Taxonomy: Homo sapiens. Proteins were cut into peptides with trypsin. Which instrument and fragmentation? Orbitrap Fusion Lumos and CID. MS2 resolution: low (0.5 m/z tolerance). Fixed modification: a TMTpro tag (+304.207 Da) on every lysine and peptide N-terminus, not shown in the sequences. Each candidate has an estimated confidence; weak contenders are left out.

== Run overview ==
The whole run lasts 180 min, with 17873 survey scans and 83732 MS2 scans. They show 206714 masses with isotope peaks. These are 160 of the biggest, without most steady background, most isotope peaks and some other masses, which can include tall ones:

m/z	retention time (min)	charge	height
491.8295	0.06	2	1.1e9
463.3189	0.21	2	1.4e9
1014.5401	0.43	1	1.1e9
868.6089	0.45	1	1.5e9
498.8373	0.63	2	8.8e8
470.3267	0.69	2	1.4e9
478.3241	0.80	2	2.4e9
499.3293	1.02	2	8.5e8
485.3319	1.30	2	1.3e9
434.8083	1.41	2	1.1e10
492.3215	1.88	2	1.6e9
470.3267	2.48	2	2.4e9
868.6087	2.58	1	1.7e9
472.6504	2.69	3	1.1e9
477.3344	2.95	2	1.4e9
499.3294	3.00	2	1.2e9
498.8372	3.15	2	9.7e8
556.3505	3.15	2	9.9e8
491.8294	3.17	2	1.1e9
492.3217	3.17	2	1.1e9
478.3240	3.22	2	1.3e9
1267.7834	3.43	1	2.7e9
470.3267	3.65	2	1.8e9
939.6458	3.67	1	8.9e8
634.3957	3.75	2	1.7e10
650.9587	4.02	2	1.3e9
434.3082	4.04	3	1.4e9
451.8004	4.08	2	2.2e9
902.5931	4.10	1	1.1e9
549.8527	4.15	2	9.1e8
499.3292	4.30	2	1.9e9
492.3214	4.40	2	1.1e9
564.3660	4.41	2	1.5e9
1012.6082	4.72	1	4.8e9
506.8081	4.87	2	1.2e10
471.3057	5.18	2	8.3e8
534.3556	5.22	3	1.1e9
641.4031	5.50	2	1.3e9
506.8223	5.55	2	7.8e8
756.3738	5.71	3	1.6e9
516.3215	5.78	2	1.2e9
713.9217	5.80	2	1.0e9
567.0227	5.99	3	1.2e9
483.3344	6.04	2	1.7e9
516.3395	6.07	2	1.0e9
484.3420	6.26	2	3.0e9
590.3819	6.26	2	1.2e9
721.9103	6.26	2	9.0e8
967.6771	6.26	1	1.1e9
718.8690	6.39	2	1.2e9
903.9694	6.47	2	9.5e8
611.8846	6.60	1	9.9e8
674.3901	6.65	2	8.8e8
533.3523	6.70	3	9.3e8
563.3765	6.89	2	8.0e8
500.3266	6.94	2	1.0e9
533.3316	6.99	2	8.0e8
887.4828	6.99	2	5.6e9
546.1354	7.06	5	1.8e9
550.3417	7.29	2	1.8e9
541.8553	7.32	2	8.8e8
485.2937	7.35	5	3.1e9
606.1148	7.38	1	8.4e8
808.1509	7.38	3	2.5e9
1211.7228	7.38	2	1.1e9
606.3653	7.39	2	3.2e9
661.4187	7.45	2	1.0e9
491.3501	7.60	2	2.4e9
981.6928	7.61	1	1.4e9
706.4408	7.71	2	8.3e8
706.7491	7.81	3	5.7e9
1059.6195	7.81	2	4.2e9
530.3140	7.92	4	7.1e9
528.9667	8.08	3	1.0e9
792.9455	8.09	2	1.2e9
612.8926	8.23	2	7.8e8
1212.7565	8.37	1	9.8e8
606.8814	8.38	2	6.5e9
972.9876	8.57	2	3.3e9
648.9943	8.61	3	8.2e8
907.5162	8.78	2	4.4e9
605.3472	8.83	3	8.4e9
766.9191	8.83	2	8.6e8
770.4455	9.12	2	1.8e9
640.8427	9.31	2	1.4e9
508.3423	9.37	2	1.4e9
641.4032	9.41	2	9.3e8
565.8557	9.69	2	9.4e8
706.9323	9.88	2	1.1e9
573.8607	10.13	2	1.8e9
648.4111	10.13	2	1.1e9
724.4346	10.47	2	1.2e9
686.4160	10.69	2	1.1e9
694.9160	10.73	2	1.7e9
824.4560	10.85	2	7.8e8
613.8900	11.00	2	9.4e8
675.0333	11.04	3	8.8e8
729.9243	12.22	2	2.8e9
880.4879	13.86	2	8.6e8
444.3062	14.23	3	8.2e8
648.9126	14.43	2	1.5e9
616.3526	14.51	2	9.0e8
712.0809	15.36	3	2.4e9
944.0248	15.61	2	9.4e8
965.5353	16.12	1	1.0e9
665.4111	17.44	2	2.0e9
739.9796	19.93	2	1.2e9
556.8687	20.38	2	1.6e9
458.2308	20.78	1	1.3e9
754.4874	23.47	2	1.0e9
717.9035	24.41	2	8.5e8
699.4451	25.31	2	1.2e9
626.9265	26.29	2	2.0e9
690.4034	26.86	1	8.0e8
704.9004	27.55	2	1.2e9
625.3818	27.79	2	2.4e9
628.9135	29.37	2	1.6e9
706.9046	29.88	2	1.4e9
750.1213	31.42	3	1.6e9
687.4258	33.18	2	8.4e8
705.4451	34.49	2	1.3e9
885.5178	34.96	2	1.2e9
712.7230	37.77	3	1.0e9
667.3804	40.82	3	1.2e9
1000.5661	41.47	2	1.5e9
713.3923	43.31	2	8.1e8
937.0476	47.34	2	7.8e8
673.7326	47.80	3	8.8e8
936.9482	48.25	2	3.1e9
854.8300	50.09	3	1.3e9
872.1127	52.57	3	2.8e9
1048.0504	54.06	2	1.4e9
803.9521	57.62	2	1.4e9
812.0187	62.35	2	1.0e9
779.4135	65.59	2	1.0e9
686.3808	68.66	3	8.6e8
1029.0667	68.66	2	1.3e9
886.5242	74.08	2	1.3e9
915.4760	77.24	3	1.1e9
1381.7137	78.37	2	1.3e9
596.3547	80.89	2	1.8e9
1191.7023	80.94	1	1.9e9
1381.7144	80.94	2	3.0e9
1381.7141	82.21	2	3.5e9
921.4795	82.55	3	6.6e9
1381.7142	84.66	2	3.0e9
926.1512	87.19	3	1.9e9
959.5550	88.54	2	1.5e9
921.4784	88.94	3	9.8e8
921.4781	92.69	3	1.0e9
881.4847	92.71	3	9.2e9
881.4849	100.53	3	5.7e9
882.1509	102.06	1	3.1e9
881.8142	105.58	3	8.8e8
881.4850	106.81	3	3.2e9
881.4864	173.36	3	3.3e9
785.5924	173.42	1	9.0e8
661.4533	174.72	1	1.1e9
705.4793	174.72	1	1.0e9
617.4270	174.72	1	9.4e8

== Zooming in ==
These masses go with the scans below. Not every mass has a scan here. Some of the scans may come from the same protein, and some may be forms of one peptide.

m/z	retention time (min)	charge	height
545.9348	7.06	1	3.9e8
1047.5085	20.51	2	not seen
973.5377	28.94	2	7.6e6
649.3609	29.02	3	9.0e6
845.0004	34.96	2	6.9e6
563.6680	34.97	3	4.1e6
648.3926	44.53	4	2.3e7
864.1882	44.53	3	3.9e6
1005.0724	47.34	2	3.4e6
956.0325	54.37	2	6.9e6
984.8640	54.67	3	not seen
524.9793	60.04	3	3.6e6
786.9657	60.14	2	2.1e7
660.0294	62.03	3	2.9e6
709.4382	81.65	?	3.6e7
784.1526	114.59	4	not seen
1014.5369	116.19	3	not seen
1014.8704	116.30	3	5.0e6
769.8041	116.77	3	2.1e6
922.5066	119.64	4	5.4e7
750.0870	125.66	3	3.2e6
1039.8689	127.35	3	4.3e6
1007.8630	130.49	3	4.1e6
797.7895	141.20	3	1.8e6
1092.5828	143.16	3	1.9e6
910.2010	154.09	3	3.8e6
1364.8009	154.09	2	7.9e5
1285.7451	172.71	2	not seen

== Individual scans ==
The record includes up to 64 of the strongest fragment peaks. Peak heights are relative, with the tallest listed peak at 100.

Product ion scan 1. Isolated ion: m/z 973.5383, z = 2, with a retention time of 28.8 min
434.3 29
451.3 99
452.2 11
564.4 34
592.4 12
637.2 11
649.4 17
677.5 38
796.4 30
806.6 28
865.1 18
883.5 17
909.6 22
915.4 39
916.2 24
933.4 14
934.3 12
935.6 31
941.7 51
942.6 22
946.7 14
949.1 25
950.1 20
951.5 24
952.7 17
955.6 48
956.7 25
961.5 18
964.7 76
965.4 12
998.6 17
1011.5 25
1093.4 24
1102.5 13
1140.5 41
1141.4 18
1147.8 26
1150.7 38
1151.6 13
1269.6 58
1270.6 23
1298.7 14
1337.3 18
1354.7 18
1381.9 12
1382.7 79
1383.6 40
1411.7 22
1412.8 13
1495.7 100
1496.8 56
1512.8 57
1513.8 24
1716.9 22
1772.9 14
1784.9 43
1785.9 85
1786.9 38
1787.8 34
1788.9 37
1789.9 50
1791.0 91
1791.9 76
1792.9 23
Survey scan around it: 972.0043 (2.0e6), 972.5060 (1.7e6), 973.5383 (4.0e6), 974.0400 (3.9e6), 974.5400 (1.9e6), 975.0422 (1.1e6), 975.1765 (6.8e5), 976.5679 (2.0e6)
Possible identities:
- ETGGFSQEELLK	secure
Matched peaks:
451.3,y1
564.4,y2
677.5,y3
806.6,y4
935.6,y5
1150.7,y7
1354.7,y9
1411.7,y10
1512.8,y11
592.4,b3
796.4,b5
883.5,b6
1011.5,b7
1140.5,b8
1269.6,b9
1382.7,b10
1495.7,b11
434.3,b1 or y1-NH3
649.4,b4 or y8++
964.7,precursor-H2O++
452.2,y1 iso1
1141.4,b8 iso1
1151.6,y7 iso1
1270.6,b9 iso1
1383.6,b10 iso1
1412.8,y10 iso1
1496.8,b11 iso1
1513.8,y11 iso1

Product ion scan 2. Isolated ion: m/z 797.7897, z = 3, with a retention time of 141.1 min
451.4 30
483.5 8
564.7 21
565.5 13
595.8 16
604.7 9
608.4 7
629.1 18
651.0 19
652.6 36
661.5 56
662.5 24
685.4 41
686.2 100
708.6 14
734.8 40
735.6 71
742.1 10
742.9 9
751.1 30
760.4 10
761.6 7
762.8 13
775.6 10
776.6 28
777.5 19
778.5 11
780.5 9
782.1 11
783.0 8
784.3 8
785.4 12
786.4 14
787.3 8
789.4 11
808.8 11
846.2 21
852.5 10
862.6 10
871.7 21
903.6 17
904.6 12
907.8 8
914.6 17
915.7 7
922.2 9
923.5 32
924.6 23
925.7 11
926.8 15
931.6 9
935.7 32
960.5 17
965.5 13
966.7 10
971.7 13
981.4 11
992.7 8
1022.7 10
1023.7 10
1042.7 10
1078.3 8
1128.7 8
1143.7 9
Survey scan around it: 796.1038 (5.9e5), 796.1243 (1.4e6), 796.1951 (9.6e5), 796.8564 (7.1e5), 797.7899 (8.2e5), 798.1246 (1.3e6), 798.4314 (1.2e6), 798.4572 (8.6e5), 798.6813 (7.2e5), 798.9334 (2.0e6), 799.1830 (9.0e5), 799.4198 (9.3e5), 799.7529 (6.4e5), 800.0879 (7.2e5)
Possible identities:
- ANNTFLYQLVFDPIK	probable
Matched peaks:
451.4,y1
661.5,y3
776.6,y4
923.5,y5
1022.7,y6
852.5,b5
965.5,b6
483.5,b6++
1128.7,b7
629.1,b8++
685.4,b9++
734.8,b10++
808.8,b11++
914.6,b13++
662.5,y3 iso1
924.6,y5 iso1
966.7,b6 iso1

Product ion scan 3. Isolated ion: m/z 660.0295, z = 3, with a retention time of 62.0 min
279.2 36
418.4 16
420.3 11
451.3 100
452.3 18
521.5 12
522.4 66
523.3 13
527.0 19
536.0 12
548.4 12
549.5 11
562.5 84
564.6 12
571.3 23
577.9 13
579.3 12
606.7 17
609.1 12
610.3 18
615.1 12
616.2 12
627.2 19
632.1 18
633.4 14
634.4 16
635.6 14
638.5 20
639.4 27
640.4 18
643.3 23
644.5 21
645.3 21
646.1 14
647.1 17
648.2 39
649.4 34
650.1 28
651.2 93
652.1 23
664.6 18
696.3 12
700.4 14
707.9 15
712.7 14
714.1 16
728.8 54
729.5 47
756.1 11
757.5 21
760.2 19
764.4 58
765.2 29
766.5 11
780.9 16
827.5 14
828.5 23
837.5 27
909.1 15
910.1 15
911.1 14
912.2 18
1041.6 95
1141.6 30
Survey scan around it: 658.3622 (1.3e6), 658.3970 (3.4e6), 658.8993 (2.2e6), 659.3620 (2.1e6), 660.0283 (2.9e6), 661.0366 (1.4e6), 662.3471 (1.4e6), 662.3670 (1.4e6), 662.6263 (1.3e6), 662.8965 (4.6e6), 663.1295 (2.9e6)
Possible identities:
- STSLFETAWEAK	probable
Matched peaks:
451.3,y1
522.4,y2
651.2,y3
837.5,y4
643.3,y8++
536.0,b7++
1141.6,b8
571.3,b8++
664.6,b9++
728.8,b10++
764.4,b11++
633.4,y3-H2O
562.5,b8-H2O++
634.4,y3-NH3 or y8-H2O++
452.3,y1 iso1
523.3,y2 iso1
652.1,y3 iso1

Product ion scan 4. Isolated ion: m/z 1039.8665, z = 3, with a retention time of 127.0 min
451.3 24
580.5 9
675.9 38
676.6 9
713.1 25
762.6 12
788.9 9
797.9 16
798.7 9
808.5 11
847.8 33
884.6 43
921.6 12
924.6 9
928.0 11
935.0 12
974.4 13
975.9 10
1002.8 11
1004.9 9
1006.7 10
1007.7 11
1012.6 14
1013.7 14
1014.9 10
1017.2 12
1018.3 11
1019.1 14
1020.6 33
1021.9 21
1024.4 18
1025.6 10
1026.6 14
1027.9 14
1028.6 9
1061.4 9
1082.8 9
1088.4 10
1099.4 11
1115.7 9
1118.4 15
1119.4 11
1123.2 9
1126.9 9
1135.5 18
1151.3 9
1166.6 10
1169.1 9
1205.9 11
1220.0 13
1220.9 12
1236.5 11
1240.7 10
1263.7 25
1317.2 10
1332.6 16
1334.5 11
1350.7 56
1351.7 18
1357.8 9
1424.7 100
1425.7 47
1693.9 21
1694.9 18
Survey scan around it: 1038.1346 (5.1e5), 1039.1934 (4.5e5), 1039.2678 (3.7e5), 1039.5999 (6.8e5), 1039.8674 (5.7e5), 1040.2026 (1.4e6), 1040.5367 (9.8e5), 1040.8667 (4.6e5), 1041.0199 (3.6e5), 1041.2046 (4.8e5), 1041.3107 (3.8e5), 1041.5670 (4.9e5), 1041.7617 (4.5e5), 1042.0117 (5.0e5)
Possible identities:
- GVFEAIVDQSPFVPEETMEEQK	probable
Matched peaks:
451.3,y1
1424.7,y9
762.6,y10++
884.6,y12++
928.0,y13++
808.5,b5
921.6,b6
1020.6,b7
1135.5,b8
1263.7,b9
1350.7,b10
675.9,b10++
797.9,b12++
1693.9,b13
847.8,b13++
1205.9,b19++
1332.6,b10-H2O
788.9,b12-H2O++
1351.7,b10 iso1
1425.7,y9 iso1
1694.9,b13 iso1

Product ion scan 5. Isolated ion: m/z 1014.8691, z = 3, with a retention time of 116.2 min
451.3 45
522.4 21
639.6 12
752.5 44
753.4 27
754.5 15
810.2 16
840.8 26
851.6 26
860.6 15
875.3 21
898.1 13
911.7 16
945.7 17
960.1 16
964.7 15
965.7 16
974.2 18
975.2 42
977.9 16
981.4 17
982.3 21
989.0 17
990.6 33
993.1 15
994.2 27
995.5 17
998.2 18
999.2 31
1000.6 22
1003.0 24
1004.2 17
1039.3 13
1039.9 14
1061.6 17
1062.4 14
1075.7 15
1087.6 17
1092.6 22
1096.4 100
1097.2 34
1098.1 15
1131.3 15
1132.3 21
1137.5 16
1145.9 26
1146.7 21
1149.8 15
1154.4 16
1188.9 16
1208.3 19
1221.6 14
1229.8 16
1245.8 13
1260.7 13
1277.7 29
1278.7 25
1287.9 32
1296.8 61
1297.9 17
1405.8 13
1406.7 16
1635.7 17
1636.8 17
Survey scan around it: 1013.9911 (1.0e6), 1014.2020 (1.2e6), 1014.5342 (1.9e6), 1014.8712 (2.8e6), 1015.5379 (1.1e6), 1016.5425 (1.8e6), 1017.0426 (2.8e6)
Possible identities:
- LALSSVDASEQTEWQQLVDDAK as its M+1 isotope	secure
Matched peaks:
451.3,y1
522.4,y2
752.5,y4
851.6,y5
964.7,y6
1092.6,y7
1406.7,y9
990.6,b7
1061.6,b8
1405.8,b11
911.7,b14++
975.2,b15++
1096.4,b17++
1145.9,b18++
1075.7,y7-NH3 or y16-NH3++
753.4,y4 iso1
1062.4,b8 iso1

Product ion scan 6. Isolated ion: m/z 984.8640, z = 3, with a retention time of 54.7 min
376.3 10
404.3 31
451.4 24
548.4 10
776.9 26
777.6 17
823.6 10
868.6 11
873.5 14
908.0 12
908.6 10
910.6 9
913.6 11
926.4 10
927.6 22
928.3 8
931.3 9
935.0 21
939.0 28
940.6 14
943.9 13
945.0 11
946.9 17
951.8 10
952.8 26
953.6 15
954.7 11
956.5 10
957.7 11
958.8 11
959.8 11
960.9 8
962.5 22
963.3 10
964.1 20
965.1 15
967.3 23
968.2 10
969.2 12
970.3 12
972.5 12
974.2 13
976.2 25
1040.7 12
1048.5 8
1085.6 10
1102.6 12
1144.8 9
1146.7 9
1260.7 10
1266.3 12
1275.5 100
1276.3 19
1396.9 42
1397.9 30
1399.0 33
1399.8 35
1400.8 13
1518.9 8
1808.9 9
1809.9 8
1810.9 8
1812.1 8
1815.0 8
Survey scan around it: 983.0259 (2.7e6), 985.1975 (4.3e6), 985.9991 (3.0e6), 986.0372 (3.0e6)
Possible identities:
- VPNEEDPSLDRPFISEGTTLK	secure
Matched peaks:
451.4,y1
823.6,y5
1396.9,y10
776.9,y11++
1040.7,y16++
1275.5,y20++
404.3,b1
873.5,b5
1085.6,b7
957.7,b14++
1144.8,b18++
974.2,y15-H2O++
1266.3,y20-H2O++
376.3,a1
1397.9,y10 iso1

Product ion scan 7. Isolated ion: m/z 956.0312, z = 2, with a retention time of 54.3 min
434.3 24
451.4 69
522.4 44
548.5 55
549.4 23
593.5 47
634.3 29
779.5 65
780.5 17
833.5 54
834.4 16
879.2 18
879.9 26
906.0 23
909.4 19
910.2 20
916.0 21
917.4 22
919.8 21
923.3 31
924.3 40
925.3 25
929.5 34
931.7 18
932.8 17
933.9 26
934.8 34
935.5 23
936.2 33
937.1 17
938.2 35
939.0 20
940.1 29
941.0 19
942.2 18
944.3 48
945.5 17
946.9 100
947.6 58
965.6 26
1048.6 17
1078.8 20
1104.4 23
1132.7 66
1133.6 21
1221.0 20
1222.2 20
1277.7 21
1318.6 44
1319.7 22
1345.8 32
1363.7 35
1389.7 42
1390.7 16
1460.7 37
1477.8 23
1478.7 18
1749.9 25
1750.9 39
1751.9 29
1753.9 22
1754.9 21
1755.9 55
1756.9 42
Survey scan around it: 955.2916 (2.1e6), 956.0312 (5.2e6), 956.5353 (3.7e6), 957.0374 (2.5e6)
Possible identities:
- EAEAQLWWAAK	secure
Matched peaks:
451.4,y1
522.4,y2
593.5,y3
779.5,y4
965.6,y5
1078.8,y6
1277.7,y8
1477.8,y10
434.3,b1
634.3,b3
833.5,b5
1132.7,b7
1318.6,b8
1389.7,b9
1460.7,b10
946.9,precursor-H2O++
780.5,y4 iso1
834.4,b5 iso1
1133.6,b7 iso1
1319.7,b8 iso1
1390.7,b9 iso1
1478.7,y10 iso1

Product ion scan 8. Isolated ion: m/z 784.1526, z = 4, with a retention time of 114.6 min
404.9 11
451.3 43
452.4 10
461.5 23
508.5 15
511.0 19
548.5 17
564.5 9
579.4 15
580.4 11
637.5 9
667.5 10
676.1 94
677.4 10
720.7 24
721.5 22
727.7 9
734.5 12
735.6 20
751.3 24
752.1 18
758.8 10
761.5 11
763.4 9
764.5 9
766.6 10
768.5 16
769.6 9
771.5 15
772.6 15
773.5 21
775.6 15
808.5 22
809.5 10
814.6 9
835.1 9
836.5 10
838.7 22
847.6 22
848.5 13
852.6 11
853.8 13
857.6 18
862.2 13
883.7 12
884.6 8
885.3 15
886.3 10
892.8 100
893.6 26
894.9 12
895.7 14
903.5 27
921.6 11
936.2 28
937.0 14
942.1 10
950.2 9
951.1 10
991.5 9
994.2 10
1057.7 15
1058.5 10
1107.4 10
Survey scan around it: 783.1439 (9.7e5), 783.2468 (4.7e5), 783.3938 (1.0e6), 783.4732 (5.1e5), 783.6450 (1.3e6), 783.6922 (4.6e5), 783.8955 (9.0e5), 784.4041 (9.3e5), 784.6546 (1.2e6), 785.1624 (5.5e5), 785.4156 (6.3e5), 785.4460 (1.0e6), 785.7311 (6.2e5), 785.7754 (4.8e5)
Compared with scan 4, the neutral mass is about 16.00 Da heavier. Recurring here: scan 4's b5, b6, b10++, b13++ and y1. Shifted by that mass, divided by the ion's charge: that scan's y12++ to 892.8, y13++ to 936.2.
Possible identities:
- GVFEAIVDQSPFVPEETM[+15.9949]EEQK	probable
Matched peaks:
451.3,y1
579.4,y2
892.8,y12++
936.2,y13++
1057.7,y15++
1107.4,y16++
808.5,b5
921.6,b6
676.1,b10++
847.6,b13++
452.4,y1 iso1
809.5,b5 iso1

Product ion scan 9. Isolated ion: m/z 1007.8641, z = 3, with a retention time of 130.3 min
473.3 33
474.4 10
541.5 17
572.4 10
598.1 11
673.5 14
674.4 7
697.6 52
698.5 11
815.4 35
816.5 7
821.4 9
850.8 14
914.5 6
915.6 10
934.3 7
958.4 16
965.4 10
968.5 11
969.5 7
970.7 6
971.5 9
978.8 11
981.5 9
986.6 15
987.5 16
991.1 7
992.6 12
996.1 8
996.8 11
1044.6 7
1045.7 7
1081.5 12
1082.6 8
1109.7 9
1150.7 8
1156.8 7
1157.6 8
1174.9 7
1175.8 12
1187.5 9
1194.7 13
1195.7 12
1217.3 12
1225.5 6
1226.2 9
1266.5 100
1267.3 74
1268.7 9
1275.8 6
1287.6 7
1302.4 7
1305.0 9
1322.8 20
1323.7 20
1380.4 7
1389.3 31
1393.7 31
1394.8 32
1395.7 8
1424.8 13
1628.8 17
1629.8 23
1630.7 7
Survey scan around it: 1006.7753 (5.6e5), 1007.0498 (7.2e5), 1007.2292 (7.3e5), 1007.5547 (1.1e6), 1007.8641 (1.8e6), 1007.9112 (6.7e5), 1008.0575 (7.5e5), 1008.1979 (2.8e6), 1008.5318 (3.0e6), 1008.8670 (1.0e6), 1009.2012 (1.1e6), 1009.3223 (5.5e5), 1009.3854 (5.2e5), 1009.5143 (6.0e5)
Possible identities:
- GDESQFLLQAPGSTELEELTVQVAR	secure
Matched peaks:
473.3,y4
572.4,y5
673.5,y6
915.6,y8
1044.6,y9
1157.6,y10
1628.8,y15
815.4,y15++
850.8,y16++
914.5,y17++
971.5,y18++
821.4,b5
968.5,b6
1081.5,b7
541.5,b7++
1194.7,b8
598.1,b8++
1322.8,b9
1393.7,b10
697.6,b10++
1225.5,b20++
1268.7,y11-H2O
1109.7,b18-H2O++
1266.5,b21-H2O++
474.4,y4 iso1
674.4,y6 iso1
969.5,b6 iso1
1082.6,b7 iso1
1195.7,b8 iso1
1323.7,b9 iso1
1394.8,b10 iso1

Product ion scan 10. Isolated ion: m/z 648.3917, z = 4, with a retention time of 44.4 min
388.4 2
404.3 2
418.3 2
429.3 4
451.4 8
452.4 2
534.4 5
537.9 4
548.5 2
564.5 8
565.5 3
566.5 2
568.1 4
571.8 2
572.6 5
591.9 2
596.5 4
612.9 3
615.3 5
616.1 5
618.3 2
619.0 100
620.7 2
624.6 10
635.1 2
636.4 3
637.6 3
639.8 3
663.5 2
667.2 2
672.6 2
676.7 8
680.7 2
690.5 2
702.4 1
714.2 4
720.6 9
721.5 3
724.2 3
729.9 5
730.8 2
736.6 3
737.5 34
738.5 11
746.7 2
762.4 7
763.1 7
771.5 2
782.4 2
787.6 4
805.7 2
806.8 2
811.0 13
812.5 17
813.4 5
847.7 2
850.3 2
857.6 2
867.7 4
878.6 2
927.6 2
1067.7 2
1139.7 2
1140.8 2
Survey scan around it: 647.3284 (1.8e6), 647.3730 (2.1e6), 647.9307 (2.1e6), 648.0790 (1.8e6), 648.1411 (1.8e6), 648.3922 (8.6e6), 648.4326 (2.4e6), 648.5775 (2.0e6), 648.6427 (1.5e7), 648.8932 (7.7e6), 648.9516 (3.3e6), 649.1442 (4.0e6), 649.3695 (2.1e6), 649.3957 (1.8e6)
Possible identities:
- VAFDPEQKPLHGVLK	secure
Matched peaks:
451.4,y1
564.5,y2
720.6,y4
534.4,y7++
619.0,y11+++
737.5,b4
762.4,b8++
811.0,b9++
867.7,b10++
624.6,b11+++
676.7,b13+++
452.4,y1 iso1
565.5,y2 iso1
721.5,y4 iso1
738.5,b4 iso1

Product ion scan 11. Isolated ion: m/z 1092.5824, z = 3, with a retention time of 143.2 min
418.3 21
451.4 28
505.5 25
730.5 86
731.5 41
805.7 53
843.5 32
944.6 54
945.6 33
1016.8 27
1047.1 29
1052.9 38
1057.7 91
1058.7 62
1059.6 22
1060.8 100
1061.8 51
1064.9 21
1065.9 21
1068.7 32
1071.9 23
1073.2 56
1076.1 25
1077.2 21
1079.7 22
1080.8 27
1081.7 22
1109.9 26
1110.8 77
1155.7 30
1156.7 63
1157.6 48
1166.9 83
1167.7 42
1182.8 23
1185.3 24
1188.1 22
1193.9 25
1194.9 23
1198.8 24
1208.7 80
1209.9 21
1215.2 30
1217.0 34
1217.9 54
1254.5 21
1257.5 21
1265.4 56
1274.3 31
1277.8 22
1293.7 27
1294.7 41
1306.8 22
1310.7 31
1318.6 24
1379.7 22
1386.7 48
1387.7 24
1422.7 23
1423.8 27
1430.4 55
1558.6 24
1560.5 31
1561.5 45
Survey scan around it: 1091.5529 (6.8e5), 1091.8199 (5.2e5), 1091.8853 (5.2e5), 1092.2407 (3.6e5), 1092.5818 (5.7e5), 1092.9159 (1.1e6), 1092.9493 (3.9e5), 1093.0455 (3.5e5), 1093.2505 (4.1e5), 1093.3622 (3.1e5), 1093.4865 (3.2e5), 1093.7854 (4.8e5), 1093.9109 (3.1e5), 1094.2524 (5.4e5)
Possible identities:
- ISPPVDLEYQYMLEHVITLPSAAQTR	probable
Matched peaks:
730.5,y7
843.5,y8
944.6,y9
1057.7,y10
1156.7,y11
1293.7,y12
1422.7,y13
418.3,b1
505.5,b2
1155.7,b8
1318.6,b9
1060.8,b15++
1166.9,b17++
1217.0,b18++
731.5,y7 iso1
945.6,y9 iso1
1058.7,y10 iso1
1157.6,y11 iso1

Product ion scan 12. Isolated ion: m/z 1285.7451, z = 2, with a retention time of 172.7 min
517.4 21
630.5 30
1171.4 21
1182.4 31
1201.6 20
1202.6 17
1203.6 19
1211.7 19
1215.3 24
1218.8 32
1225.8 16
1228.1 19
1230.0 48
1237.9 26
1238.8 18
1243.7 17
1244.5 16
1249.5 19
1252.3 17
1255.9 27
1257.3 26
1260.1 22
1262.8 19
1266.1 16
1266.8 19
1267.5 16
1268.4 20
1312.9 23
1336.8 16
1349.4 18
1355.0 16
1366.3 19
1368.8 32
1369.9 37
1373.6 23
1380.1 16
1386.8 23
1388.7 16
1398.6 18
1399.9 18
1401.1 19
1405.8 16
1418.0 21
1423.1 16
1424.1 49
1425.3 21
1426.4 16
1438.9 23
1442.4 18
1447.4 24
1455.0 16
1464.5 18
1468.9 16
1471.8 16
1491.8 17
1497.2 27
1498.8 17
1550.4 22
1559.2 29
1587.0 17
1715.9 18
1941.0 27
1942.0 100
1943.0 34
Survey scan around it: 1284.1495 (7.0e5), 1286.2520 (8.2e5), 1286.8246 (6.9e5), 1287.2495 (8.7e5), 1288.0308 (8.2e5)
Possible identities:
- VLLPEGGITAIVEFLEPLEAR	probable
Matched peaks:
1386.8,y12
1941.0,y18
517.4,b2
630.5,b3
1255.9,b10
1368.8,b11
1237.9,b10-H2O
1238.8,b10-H2O iso1

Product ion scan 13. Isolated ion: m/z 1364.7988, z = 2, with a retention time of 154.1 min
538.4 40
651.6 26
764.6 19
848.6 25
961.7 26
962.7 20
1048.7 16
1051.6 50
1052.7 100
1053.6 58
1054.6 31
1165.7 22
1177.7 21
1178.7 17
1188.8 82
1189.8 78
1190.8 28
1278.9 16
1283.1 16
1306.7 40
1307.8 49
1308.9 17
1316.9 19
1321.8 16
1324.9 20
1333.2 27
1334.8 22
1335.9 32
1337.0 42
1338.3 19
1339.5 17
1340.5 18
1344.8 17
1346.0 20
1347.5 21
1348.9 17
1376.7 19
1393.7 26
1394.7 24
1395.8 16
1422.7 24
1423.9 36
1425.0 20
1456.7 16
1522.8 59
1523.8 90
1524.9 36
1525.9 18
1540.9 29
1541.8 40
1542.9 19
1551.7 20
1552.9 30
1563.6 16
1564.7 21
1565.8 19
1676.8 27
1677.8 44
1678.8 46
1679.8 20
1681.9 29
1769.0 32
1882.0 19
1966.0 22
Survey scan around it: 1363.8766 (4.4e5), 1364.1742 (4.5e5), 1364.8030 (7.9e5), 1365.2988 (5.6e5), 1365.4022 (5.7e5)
Possible identities:
- ILSTELSEESFPTLLLISK	secure
Matched peaks:
538.4,y2
651.6,y3
764.6,y4
1188.8,y8
1335.9,y9
848.6,b5
961.7,b6
1048.7,b7
1177.7,b8
1306.7,b9
1393.7,b10
1540.9,b11
1522.8,b11-H2O
962.7,b6 iso1
1178.7,b8 iso1
1189.8,y8 iso1
1394.7,b10 iso1

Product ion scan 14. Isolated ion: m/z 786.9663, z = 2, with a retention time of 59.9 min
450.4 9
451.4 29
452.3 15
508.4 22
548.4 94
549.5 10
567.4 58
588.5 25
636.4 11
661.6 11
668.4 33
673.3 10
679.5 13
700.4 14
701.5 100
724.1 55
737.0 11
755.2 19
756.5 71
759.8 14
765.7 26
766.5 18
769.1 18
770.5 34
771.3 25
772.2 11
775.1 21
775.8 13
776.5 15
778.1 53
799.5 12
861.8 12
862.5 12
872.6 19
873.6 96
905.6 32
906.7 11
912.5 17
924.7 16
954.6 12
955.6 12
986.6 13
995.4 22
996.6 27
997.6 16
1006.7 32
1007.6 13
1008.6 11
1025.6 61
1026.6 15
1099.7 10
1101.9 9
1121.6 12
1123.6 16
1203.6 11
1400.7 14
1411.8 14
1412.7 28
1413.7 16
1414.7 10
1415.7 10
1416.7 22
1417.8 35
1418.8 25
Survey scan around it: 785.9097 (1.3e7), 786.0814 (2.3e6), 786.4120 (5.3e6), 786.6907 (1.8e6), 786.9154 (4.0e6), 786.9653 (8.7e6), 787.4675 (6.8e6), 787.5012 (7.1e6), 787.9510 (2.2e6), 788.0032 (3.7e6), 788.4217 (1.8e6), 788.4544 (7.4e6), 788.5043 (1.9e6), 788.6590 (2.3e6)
Possible identities:
- FDTPFLPK	secure
Matched peaks:
451.4,y1
548.4,y2
661.6,y3
905.6,y5
1006.7,y6
1121.6,y7
452.3,b1
567.4,b2
668.4,b3
912.5,b5
1025.6,b6
778.1,precursor-H2O++
549.5,y2 iso1
906.7,y5 iso1
1026.6,b6 iso1

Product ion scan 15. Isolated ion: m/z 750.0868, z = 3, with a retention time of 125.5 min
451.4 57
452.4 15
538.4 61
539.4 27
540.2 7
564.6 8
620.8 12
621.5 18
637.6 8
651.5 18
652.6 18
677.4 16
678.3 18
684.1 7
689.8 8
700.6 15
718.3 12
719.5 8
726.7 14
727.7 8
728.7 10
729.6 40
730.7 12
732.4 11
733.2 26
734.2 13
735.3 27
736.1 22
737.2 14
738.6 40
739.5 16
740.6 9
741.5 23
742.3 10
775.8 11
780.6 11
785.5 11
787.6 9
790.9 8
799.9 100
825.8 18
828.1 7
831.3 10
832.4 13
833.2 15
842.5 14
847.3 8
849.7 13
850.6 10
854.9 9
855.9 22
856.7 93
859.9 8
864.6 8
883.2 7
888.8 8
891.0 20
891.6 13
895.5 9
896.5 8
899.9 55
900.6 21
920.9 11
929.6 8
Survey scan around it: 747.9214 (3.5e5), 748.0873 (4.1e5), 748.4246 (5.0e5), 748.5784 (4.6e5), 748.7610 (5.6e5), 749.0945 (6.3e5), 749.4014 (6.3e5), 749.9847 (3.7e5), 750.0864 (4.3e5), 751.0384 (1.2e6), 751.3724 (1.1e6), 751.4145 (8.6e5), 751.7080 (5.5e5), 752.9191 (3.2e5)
Possible identities:
- FHFIDIYLDELSK	secure
Matched peaks:
451.4,y1
538.4,y2
651.5,y3
780.6,y4
895.5,y5
700.6,y9++
620.8,b7++
677.4,b8++
899.9,b12++

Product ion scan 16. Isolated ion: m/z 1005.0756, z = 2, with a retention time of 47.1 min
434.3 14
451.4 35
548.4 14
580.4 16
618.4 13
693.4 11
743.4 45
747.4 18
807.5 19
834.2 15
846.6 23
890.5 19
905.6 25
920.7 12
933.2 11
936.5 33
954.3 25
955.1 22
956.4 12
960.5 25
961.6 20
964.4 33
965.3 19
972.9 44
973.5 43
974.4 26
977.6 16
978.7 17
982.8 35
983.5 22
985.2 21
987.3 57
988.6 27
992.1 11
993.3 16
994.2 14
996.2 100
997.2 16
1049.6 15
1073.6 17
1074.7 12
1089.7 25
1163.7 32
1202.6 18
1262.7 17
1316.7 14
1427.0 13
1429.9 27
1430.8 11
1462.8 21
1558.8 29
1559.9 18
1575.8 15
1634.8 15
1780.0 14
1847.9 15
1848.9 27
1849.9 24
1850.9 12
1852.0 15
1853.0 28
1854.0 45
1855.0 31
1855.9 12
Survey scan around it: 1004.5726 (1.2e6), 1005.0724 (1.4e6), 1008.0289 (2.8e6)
Possible identities:
- EIAEVNEINLEK	secure
Matched peaks:
451.4,y1
580.4,y2
693.4,y3
807.5,y4
920.7,y5
1049.6,y6
1163.7,y7
1262.7,y8
1462.8,y10
1575.8,y11
434.3,b1
618.4,b3
747.4,b4
846.6,b5
960.5,b6
1089.7,b7
1202.6,b8
1316.7,b9
1429.9,b10
1558.8,b11
996.2,precursor-H2O++
1430.8,b10 iso1
1559.9,b11 iso1

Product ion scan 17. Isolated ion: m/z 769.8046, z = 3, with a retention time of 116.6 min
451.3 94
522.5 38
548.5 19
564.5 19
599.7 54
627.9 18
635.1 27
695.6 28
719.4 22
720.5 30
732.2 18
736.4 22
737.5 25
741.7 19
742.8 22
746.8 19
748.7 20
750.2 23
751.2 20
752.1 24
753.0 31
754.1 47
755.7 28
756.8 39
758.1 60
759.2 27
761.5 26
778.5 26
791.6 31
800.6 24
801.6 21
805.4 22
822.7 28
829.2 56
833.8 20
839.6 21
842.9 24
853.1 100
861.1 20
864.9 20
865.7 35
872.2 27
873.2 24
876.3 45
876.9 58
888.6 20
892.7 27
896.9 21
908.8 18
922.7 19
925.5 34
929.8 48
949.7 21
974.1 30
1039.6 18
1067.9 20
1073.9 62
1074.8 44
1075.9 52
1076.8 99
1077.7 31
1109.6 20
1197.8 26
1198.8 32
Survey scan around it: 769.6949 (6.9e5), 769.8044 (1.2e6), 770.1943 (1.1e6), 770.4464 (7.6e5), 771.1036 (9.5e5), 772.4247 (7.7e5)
Possible identities:
- NVMEFLAPLKPVAIR as its M+1 isotope	outside chance
- LHDLLGPHMLRRLK	outside chance
Matched peaks under the best match:
1197.8,y8
599.7,y8++
635.1,y9++
778.5,b4
925.5,b5
1109.6,b7
876.9,b10++

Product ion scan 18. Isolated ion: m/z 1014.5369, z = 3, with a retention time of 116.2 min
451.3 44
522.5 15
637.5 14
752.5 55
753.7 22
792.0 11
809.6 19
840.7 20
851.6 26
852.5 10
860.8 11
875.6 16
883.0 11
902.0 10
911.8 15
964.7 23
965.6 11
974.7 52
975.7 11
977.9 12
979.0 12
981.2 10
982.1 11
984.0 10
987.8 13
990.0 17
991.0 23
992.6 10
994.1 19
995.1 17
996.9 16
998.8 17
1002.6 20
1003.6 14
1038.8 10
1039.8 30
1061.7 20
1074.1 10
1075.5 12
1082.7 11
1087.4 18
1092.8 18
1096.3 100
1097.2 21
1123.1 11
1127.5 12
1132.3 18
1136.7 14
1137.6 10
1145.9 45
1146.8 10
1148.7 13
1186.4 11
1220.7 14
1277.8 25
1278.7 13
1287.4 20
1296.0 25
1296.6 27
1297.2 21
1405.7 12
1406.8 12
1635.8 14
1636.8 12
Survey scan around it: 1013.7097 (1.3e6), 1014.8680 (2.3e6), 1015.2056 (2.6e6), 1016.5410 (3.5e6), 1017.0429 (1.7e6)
Possible identities:
- LALSSVDASEQTEWQQLVDDAK	secure
Matched peaks:
451.3,y1
522.5,y2
637.5,y3
752.5,y4
851.6,y5
964.7,y6
1092.8,y7
883.0,y12++
991.0,y14++
875.6,b6
1061.7,b8
1148.7,b9
1277.8,b10
1405.7,b11
1635.8,b13
911.8,b14++
1039.8,b16++
1096.3,b17++
1145.9,b18++
809.6,b13-H2O++
1136.7,b18-H2O++
1287.4,b21-H2O++
1220.7,y8 or y19++
753.7,y4 iso1
852.5,y5 iso1
965.6,y6 iso1
1278.7,b10 iso1

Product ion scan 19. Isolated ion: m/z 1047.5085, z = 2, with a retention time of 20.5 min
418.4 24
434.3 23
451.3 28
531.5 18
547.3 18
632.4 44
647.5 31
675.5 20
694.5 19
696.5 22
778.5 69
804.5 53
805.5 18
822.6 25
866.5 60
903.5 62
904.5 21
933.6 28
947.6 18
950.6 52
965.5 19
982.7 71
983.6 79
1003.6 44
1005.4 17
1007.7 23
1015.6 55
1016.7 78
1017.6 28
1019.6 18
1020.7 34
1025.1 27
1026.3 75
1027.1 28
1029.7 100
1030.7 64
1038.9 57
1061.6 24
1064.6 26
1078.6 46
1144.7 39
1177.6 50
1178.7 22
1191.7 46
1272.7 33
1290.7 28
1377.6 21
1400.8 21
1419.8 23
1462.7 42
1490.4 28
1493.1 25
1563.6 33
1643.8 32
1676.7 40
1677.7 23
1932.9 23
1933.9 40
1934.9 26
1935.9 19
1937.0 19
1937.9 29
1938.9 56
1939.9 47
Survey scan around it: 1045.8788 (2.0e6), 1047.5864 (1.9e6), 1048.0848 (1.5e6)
Possible identities:
- ILGENEEEEDLAESGR	probable
Matched peaks:
632.4,y6
1005.4,y9
1377.6,y12
1563.6,y14
1676.7,y15
418.4,b1
531.5,b2
1462.7,b10
1061.6,a7
1038.9,precursor-H2O++
1677.7,y15 iso1

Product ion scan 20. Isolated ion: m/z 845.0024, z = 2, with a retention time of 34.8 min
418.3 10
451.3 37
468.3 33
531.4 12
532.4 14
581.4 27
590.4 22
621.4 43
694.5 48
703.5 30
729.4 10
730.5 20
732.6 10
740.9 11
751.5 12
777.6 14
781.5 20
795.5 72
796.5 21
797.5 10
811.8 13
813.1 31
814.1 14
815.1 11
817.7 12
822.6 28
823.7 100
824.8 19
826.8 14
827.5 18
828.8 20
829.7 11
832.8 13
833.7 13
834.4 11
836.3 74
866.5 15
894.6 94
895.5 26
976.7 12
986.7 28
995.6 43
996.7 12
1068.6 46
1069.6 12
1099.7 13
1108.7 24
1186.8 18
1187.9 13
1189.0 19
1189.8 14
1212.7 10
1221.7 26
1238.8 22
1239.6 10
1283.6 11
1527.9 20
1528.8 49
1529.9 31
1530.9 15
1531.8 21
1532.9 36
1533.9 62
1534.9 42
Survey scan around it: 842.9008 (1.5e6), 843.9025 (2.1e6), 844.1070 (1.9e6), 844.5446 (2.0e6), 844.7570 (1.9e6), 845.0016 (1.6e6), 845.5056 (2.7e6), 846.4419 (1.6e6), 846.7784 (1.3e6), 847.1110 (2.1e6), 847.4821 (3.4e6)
Possible identities:
- TALIYSDGLK	secure
Matched peaks:
451.3,y1
621.4,y3
823.7,y5
986.7,y6
1099.7,y7
1212.7,y8
590.4,b3
703.5,b4
866.5,b5
1068.6,b7
1238.8,b9
836.3,precursor-H2O++
824.8,y5 iso1
1069.6,b7 iso1
1239.6,b9 iso1

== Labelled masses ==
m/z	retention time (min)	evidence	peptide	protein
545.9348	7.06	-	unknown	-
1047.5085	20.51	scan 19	ILGENEEEEDLAESGR	RBM19
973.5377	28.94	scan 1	ETGGFSQEELLK	RRP1B
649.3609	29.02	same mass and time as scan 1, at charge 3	ETGGFSQEELLK	RRP1B
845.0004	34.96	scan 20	TALIYSDGLK	KNTC1
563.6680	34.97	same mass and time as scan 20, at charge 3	TALIYSDGLK	KNTC1
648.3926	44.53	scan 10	VAFDPEQKPLHGVLK	RRP1B
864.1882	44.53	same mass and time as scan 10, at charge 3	VAFDPEQKPLHGVLK	RRP1B
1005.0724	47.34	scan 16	EIAEVNEINLEK	KNTC1
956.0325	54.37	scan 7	EAEAQLWWAAK	CFAP298
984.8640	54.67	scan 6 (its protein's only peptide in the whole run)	VPNEEDPSLDRPFISEGTTLK	TGFBR1 (rests on one peptide)
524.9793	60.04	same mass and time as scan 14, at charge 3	FDTPFLPK	RRP1B
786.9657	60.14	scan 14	FDTPFLPK	RRP1B
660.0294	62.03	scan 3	STSLFETAWEAK	KNTC1
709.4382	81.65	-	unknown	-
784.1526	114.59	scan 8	GVFEAIVDQSPFVPEETM[+15.9949]EEQK	RRP1B
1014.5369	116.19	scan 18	LALSSVDASEQTEWQQLVDDAK	KNTC1
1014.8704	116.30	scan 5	LALSSVDASEQTEWQQLVDDAK as its M+1 isotope	KNTC1
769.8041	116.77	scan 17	NVMEFLAPLKPVAIR as its M+1 isotope (only a guess)	RBM19, if the peptide is right
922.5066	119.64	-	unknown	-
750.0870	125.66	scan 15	FHFIDIYLDELSK	RRP1B
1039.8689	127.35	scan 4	GVFEAIVDQSPFVPEETMEEQK	RRP1B
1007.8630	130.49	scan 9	GDESQFLLQAPGSTELEELTVQVAR	CFAP298
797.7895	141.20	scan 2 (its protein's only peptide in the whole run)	ANNTFLYQLVFDPIK	EXO1 (rests on one peptide)
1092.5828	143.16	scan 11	ISPPVDLEYQYMLEHVITLPSAAQTR	KNTC1
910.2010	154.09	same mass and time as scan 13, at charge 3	ILSTELSEESFPTLLLISK	KNTC1
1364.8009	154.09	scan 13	ILSTELSEESFPTLLLISK	KNTC1
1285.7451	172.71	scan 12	VLLPEGGITAIVEFLEPLEAR	RBM19

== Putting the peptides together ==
- Scans 1, 4, 8, 10, 14 and 15: 5 peptides of Ribosomal RNA processing protein 1 homolog B (RRP1B, Q14684). These scans cover residues 42-53, 166-178, 215-236, 645-652 and 713-727 of its 758 residues.
- Scans 3, 5, 11, 13, 16, 18 and 20: 6 peptides of Kinetochore-associated protein 1 (KNTC1, P50748). These scans cover residues 438-459, 504-513, 771-782, 1565-1590, 1607-1625 and 1803-1814 of its 2209 residues.
- Scans 7 and 9: 2 peptides of Cilia- and flagella-associated protein 298 (CFAP298, P57076). These scans cover residues 9-33 and 186-196 of its 290 residues.
- Scans 12 and 19: 2 peptides of Probable RNA-binding protein 19 (RBM19, Q9Y4C8). These scans cover residues 388-403 and 616-636 of its 960 residues. Scan 17 may belong here too.